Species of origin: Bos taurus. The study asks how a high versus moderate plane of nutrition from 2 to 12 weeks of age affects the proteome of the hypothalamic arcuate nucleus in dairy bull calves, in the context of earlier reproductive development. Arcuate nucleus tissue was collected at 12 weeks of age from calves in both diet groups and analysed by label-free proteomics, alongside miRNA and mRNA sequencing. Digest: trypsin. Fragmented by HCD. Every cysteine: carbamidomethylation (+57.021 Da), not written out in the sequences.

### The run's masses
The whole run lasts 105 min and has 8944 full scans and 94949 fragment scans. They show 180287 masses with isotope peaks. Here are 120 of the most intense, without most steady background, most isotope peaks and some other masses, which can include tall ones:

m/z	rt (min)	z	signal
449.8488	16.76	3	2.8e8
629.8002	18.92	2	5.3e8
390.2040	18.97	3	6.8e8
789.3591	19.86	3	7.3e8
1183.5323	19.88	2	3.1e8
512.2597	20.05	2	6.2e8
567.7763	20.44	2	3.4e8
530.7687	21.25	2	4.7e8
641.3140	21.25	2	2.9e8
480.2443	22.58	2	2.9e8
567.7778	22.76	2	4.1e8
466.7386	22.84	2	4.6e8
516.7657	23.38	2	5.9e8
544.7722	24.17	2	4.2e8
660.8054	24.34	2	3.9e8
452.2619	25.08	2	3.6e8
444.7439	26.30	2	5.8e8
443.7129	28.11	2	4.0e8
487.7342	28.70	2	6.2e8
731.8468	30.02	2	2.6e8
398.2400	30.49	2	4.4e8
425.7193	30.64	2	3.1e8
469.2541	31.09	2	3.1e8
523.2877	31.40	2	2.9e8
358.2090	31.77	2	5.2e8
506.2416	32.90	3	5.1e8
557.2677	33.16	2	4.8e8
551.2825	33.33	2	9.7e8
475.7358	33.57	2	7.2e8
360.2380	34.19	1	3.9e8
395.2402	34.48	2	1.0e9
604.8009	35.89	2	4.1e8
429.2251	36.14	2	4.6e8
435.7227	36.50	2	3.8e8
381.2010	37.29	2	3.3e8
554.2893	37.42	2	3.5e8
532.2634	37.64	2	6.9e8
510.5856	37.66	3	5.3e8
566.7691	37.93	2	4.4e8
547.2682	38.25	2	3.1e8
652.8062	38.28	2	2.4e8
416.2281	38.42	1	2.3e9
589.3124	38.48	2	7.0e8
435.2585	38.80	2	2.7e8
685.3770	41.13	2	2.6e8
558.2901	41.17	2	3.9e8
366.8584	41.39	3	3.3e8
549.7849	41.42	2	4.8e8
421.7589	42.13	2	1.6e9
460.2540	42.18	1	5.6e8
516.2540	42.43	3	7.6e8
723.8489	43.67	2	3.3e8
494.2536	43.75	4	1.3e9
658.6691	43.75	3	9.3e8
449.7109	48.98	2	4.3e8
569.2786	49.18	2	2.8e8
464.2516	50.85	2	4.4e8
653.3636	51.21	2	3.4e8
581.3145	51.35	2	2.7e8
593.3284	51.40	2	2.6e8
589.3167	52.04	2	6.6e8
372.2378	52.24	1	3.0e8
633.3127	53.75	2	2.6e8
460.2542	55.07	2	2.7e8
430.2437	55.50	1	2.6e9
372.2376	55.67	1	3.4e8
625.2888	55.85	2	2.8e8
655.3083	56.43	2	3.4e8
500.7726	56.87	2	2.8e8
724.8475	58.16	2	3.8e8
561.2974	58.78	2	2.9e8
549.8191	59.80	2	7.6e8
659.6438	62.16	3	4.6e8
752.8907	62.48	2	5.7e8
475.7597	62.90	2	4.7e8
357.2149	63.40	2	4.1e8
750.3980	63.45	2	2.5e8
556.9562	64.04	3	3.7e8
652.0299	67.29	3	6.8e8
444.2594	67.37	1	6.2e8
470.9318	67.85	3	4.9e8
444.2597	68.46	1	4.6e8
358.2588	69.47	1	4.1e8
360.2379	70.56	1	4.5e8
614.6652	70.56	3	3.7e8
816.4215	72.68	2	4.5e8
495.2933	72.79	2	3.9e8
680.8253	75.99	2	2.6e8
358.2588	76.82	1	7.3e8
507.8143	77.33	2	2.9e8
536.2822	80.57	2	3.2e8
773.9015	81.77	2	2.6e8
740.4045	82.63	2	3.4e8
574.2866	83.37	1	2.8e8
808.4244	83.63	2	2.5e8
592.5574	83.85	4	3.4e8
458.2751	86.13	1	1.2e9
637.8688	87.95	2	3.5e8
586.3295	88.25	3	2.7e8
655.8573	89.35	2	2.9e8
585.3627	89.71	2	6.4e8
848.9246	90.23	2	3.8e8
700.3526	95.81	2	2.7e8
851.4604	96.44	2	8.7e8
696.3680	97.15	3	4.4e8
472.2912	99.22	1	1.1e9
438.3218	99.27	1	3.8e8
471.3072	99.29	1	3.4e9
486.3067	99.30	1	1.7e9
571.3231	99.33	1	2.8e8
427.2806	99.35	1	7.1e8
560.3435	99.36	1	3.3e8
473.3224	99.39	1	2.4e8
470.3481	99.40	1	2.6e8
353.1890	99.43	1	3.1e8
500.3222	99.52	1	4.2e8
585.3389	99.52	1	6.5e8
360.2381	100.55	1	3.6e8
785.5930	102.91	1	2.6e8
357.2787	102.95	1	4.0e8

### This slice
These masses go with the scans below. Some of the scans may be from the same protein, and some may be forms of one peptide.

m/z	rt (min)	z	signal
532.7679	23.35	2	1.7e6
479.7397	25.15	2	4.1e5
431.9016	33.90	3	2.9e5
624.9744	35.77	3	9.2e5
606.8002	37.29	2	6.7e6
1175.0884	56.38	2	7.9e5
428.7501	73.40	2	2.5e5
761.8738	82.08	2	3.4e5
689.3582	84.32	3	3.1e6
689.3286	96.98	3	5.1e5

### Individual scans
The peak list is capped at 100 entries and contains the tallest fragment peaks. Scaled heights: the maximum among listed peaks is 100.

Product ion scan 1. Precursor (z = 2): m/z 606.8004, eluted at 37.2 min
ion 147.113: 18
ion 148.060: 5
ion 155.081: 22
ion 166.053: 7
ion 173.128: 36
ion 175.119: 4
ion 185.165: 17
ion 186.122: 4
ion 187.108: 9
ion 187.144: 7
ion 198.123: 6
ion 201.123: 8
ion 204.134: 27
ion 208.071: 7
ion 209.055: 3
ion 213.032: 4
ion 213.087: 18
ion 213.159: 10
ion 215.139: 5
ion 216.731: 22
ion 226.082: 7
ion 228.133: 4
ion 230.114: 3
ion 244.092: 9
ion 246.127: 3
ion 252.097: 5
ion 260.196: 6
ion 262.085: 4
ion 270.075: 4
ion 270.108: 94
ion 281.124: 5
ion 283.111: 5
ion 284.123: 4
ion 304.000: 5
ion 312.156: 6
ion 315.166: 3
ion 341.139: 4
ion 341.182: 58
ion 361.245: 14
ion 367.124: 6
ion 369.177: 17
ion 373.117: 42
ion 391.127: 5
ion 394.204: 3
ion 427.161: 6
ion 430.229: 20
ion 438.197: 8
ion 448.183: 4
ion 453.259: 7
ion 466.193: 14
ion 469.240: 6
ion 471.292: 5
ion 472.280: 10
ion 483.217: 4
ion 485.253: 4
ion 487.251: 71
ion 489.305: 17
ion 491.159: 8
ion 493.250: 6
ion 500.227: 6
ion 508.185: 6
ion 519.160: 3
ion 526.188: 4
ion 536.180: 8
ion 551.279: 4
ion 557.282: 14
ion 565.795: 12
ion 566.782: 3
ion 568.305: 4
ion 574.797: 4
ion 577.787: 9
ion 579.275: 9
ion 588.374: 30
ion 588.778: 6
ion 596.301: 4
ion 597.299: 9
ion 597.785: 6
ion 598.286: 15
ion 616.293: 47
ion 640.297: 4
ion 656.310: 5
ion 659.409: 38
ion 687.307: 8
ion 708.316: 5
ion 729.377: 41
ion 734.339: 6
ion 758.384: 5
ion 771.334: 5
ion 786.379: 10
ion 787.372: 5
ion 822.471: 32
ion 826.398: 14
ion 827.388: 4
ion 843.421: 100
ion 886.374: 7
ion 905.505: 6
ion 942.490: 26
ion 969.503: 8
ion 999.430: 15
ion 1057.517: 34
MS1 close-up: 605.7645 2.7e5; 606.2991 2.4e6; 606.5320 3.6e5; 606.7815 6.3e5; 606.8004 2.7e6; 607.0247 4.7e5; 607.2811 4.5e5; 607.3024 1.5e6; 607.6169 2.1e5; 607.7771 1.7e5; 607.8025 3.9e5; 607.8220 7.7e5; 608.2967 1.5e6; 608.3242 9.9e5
Interpretation: ENM[Oxidation]YAVQTLK
Confidence: 99%
Peak identities:
b3-H2O	373.117
y6	659.409
y7	822.471
y5	588.374
y1	147.113
y4	489.305
p-NH3^2+	598.286
y3	361.245
y4-NH3	472.280
b2	244.092
y8	969.503
b4-H2O	536.180
b2-H2O	226.082
y8-CH4SO^2+	453.259
y2	260.196
p-H2O^2+	597.785
y8-CH4SO	905.505
y4-H2O	471.292
b3	391.127
y8^2+	485.253
p-CH4SO^2+	574.797

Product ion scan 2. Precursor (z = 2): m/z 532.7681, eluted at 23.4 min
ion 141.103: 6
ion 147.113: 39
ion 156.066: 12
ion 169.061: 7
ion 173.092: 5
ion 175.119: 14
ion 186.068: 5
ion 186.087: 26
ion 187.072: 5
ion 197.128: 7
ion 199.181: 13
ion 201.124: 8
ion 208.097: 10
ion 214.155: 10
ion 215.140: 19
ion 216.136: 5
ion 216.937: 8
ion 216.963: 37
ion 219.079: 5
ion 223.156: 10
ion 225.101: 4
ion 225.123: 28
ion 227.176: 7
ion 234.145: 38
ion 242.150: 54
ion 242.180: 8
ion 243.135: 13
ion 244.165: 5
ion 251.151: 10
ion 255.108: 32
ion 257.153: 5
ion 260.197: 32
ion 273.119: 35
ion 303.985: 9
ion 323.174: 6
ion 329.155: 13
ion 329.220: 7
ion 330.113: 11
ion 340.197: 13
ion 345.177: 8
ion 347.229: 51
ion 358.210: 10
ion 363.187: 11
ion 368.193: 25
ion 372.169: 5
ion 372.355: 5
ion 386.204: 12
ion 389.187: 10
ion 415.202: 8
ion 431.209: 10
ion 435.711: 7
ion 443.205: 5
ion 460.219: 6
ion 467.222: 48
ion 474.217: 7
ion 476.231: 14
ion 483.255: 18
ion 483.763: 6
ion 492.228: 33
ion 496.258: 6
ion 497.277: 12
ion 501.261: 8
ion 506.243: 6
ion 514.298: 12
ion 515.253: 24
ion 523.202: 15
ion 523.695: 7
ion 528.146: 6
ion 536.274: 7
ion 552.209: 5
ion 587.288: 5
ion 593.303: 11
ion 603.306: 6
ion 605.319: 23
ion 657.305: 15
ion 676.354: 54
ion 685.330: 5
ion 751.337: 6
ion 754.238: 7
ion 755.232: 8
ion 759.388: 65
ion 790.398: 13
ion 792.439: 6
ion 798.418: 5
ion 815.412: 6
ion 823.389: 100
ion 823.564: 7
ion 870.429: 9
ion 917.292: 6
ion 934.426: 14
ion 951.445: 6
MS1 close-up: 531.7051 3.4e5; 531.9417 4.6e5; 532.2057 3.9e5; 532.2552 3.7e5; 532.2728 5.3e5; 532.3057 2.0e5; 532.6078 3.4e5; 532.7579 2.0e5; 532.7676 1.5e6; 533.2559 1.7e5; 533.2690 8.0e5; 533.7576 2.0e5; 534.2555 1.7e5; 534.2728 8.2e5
Interpretation: LQM[Oxidation]AIEESK
Confidence: 99%
Peak identities:
y7	823.389
y7-CH4SO	759.388
b2	242.150
y6	676.354
y8-H2O^2+	467.222
y1	147.113
y2	234.145
y4	492.228
b2-NH3	225.123
y5	605.319
y8-NH3	934.426
y8^2+	476.231
y3	363.187
a2	214.155
b3	389.187
y3-H2O	345.177
y4-H2O	474.217
y8	951.445
b4	460.219
b6-NH3	685.330
y2-H2O	216.136

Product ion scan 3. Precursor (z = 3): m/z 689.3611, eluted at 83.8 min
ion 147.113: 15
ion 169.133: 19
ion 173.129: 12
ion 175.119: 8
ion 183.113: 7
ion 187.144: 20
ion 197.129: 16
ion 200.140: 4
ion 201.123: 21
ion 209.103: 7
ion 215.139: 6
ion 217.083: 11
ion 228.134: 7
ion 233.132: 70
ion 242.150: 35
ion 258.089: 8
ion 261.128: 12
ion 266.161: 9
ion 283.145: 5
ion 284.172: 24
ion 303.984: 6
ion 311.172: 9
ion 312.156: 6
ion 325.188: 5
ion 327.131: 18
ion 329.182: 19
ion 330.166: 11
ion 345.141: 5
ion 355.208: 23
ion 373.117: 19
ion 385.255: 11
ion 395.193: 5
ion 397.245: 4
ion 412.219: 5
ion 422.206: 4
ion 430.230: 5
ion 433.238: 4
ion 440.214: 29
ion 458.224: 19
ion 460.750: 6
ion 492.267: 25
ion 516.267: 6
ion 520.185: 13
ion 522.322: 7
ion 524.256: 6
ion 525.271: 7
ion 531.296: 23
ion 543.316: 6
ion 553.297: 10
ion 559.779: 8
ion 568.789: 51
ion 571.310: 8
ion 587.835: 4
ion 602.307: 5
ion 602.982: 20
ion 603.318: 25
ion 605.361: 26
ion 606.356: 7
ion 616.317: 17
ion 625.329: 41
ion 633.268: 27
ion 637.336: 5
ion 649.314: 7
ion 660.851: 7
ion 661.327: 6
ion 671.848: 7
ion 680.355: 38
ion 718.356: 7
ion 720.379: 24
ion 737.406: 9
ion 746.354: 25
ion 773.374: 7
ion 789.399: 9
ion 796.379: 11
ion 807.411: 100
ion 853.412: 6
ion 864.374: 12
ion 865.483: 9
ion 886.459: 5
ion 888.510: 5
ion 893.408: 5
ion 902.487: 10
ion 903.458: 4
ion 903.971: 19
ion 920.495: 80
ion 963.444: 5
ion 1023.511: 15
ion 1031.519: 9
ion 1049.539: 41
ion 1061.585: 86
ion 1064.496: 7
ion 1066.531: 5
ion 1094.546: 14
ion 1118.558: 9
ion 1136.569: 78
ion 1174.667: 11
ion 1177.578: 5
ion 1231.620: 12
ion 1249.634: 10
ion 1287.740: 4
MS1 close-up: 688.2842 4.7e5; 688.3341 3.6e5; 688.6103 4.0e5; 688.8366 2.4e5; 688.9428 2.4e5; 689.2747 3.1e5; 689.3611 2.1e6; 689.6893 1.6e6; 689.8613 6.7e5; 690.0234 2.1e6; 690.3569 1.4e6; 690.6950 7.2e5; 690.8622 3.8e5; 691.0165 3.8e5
Interpretation: no peptide assigned

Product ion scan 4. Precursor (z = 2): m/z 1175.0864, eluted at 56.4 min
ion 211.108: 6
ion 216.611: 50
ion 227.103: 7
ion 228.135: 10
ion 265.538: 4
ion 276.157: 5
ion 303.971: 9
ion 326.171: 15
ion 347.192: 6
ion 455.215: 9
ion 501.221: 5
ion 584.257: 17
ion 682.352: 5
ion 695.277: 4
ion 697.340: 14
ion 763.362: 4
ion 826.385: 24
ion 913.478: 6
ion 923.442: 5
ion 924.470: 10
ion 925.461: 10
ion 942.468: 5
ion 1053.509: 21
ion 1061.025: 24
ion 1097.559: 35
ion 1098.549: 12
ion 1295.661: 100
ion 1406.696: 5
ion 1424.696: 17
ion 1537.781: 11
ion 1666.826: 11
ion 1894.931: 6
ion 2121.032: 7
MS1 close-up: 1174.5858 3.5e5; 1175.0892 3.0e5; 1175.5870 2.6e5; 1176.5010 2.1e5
Interpretation: VQPEVEELEPTPSGPGQQVAEK selected as M+1
Confidence: 90%
Peak identities:
y13	1295.661
y11	1097.559
y20^2+	1061.025
b9	1053.509
y14	1424.696
PEVEE internal	584.257
PEV internal	326.171
PEVEEL internal	697.340
y15	1537.781
y16	1666.826
b8	924.470
b2	228.135
PEVE internal	455.215
y20	2121.032
PE internal	227.103
y3	347.192
b2-NH3	211.108
y18	1894.931
y9	913.478
y2	276.157
y14-H2O	1406.696
EELE internal	501.221
b6	682.352

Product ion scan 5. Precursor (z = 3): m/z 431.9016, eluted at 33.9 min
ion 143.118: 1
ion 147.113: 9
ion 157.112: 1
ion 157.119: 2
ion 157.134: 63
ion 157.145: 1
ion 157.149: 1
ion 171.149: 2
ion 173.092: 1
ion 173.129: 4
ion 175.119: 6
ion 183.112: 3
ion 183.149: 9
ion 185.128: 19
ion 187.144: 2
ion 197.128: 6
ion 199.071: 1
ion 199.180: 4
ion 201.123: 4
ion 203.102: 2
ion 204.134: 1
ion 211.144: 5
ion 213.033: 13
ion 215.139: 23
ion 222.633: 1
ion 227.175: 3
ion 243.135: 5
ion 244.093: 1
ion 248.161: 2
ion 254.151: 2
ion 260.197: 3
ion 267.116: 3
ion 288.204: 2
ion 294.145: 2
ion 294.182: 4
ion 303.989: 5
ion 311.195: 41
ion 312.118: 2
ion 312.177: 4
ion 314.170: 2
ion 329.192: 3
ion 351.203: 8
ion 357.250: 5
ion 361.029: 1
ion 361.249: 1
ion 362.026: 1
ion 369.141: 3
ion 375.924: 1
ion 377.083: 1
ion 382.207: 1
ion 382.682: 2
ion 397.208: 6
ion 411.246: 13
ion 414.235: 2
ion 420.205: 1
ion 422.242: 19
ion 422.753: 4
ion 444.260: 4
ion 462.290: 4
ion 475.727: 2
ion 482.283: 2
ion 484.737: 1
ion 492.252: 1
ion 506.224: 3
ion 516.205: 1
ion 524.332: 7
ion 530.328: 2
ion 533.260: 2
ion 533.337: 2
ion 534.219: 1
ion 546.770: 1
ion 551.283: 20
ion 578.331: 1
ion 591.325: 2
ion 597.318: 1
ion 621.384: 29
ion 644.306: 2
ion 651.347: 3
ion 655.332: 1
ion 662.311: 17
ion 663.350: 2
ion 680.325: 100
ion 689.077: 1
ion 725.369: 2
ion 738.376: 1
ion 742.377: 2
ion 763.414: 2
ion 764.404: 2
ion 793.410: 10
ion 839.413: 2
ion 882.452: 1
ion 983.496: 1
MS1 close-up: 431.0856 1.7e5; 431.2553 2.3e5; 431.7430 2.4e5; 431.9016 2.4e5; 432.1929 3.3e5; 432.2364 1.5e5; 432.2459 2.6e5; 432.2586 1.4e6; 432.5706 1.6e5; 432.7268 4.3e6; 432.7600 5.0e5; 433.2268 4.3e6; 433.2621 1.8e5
Interpretation: LLVENGADVHAR
Confidence: 90%
Peak identities:
b11-H2O^2+	551.283
y1	175.119
a2	199.180
b2	227.175
y9-H2O^2+	475.727
y8	839.413
y4	482.283
y7	725.369
y9^2+	484.737
y8^2+	420.205
y5	597.318

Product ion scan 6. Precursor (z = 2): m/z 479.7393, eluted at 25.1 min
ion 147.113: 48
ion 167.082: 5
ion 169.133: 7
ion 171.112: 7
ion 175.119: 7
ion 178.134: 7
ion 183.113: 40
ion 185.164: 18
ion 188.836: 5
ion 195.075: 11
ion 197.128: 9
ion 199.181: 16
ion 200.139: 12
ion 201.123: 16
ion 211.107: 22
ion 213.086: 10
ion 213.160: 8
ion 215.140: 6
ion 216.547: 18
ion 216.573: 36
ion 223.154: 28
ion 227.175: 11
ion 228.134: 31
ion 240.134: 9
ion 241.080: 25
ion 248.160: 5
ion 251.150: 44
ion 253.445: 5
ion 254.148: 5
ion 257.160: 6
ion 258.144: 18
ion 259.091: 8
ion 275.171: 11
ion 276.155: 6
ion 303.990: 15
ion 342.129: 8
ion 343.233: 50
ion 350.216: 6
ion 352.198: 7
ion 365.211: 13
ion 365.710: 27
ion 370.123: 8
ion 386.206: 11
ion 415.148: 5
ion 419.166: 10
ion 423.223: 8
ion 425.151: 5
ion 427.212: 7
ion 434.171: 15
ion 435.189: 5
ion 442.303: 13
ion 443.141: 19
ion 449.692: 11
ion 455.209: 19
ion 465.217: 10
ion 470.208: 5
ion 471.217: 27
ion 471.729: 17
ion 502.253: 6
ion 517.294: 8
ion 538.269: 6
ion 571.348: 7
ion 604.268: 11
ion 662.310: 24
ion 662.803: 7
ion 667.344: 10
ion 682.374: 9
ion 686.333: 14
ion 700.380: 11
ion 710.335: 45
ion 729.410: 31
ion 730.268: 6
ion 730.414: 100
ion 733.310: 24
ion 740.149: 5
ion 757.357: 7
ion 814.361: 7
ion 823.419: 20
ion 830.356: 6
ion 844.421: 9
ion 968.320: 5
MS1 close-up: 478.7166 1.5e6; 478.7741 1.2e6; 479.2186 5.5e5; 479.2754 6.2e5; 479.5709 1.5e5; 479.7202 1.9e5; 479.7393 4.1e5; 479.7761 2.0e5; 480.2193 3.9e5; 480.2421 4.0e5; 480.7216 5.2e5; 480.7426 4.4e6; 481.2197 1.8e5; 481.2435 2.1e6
Interpretation: EEEEVPVK
Confidence: 90%
Peak identities:
y3	343.233
y1	147.113
b2-H2O	241.080
y4	442.303
y6	700.380
y6-H2O	682.374
b3-H2O	370.123
b2	259.091
y5	571.348

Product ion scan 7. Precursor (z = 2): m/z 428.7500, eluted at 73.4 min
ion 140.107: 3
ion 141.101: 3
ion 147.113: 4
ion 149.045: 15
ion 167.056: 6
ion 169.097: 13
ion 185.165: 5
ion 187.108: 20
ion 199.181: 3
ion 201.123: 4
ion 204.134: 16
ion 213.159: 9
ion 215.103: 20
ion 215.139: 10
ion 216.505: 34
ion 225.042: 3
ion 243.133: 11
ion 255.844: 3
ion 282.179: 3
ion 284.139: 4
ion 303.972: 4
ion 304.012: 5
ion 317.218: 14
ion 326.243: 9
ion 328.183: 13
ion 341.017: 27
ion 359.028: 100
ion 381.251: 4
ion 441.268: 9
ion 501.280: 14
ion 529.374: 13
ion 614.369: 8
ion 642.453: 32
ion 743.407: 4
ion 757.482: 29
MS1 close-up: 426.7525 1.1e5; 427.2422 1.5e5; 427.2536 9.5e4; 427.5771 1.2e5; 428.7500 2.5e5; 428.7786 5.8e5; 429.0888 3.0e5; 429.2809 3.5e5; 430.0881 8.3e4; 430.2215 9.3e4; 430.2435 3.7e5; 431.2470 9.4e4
Interpretation: LEIPWAK
Confidence: 90%
Peak identities:
y4	501.280
b2	243.133
a2	215.139
y5	614.369
y1	147.113
y2-NH3	201.123
y6	743.407

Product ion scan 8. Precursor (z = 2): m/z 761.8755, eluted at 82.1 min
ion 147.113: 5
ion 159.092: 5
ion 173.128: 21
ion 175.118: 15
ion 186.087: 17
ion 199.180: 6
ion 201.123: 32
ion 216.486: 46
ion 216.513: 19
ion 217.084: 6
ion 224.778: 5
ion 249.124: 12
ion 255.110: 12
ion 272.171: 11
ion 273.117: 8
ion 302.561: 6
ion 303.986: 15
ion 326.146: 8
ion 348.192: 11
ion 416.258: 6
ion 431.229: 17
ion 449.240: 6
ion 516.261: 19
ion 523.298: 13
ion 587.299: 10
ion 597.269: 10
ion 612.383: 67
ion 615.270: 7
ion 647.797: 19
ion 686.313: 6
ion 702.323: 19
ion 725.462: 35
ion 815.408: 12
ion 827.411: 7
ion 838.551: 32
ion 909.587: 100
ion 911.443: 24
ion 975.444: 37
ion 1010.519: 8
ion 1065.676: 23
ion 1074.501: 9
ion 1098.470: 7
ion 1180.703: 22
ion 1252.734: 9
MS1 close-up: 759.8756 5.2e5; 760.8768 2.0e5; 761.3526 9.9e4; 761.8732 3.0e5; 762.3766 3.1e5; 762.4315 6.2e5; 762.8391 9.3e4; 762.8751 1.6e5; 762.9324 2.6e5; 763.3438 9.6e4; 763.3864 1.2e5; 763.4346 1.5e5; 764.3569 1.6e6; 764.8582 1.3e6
Interpretation: SIFTVCLDAPM[Oxidation]PR
Confidence: 99%
Peak identities:
y8	975.444
b2	201.123
y8-CH4SO	911.443
a2	173.128
y4	516.261
y6	702.323
b4-H2O	431.229
y1	175.118
y5-CH4SO	523.298
y7	815.408
b3	348.192
y2	272.171
y5	587.299
y9	1074.501
b4	449.240

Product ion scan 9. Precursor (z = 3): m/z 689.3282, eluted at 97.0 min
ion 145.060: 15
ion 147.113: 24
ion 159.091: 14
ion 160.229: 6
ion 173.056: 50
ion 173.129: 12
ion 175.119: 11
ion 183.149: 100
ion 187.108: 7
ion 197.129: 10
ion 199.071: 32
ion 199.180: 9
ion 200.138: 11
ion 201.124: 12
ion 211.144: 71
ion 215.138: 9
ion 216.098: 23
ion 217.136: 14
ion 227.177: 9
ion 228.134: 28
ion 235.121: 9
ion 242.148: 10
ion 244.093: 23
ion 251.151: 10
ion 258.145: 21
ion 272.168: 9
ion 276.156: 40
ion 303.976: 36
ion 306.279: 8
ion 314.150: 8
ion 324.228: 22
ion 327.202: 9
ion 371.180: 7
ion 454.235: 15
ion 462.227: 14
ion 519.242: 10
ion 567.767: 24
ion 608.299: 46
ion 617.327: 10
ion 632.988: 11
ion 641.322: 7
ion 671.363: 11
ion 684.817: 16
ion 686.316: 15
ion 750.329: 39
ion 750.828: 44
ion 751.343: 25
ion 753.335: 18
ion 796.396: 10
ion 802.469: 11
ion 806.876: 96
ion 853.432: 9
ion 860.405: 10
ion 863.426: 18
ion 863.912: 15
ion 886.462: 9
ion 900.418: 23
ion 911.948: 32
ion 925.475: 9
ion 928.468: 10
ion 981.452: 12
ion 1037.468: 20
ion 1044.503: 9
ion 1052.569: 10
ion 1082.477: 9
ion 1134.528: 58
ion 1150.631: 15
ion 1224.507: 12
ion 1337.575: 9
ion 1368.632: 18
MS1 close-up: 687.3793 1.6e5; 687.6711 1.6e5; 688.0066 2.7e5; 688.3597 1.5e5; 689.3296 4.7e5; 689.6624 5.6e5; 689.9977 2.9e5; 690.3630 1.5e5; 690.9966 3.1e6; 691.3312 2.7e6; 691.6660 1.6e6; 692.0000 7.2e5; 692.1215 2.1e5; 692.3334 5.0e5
Interpretation: N[Deamidated]GAPIIMSFPHFYQADEK
Confidence: 98%
Peak identities:
PI-CO internal	183.149
y13^2+	806.876
PI internal	211.144
y9	1134.528
b2	173.056
y15^3+	608.299
y12^2+ M+1	750.828
y2	276.156
y12^2+	750.329
y15^2+	911.948
y1	147.113
y9^2+	567.767
b3	244.093
y7	900.418
a3	216.098
PII internal	324.228
y2-H2O	258.145
y8	1037.468
y6	753.335
y11	1368.632
y14^2+	863.426
y11^2+	684.817
a2	145.060
b5	454.235
y4	462.227
y8^2+	519.242
II-CO internal	199.180
II internal	227.177
PH internal	235.121

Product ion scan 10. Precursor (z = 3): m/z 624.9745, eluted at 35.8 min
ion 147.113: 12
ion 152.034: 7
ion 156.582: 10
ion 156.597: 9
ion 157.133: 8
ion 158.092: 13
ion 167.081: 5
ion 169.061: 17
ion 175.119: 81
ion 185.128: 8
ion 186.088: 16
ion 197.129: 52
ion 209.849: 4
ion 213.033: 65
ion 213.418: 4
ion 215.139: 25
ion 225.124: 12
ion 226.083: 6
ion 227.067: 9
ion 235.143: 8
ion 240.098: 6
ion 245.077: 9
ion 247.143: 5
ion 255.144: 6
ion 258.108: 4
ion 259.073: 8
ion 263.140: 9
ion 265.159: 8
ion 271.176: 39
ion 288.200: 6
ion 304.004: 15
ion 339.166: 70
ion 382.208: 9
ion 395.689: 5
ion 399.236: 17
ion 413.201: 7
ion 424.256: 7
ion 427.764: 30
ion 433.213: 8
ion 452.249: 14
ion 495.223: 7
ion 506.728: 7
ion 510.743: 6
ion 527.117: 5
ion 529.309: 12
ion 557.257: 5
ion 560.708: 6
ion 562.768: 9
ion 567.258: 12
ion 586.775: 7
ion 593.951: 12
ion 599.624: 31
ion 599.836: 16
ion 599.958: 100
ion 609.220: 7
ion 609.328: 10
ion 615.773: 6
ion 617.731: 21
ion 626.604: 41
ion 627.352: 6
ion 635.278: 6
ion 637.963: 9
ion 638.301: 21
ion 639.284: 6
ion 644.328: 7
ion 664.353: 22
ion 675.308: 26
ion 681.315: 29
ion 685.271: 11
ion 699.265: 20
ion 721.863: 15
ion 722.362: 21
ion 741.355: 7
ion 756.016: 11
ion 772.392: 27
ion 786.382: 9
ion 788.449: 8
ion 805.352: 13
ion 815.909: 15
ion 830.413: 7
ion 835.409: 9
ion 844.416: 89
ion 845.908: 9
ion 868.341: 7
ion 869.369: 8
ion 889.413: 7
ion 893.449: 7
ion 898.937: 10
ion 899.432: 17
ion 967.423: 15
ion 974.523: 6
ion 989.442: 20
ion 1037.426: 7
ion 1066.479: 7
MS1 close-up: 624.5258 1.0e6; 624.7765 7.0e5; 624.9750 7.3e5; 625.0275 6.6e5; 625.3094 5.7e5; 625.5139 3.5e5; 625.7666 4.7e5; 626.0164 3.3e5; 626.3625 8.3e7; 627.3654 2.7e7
Interpretation: GQGSTDEGTADERAPLIR
Confidence: 99%
Peak identities:
y16^2+	844.416
y1	175.119
y2-NH3	271.176
y7^2+	427.764
y14^2+	772.392
y12^2+	664.353
y13^2+ M+1	722.362
b2-NH3	169.061
y17-H2O^2+	899.432
y11^2+	599.836
b2	186.088
y15^2+	815.909
y13^2+	721.863
a2	158.092
y16-H2O^2+	835.409
y2	288.200
b3-NH3	226.083

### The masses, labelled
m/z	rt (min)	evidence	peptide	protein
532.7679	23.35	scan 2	LQM[Oxidation]AIEESK	EPN1
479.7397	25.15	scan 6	EEEEVPVK	ZFYVE16
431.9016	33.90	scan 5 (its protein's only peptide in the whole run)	LLVENGADVHAR	TRPV2 (rests on one peptide)
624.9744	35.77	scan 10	GQGSTDEGTADERAPLIR	SCARB2
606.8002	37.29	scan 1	ENM[Oxidation]YAVQTLK	EPN1
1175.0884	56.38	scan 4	VQPEVEELEPTPSGPGQQVAEK selected as M+1	SYT5
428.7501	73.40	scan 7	LEIPWAK	ZFYVE16
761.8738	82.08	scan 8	SIFTVCLDAPM[Oxidation]PR	CRAT
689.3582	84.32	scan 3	unknown	-
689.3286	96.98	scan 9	N[Deamidated]GAPIIMSFPHFYQADEK	SCARB2

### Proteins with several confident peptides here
- Scans 1 and 2: 2 peptides of Epsin 1 (EPN1, F1N579). These scans cover residues 98-107 and 240-248 of its 578 residues.
- Scans 6 and 7: 2 peptides of Zinc finger FYVE domain-containing protein 16 (ZFYVE16, E1BEG4). These scans cover residues 281-288 and 1186-1192 of its 1546 residues.
- Scans 9 and 10: 2 peptides of SCARB2 protein (SCARB2, A6QQP4). These scans cover residues 331-348 and 460-477 of its 478 residues.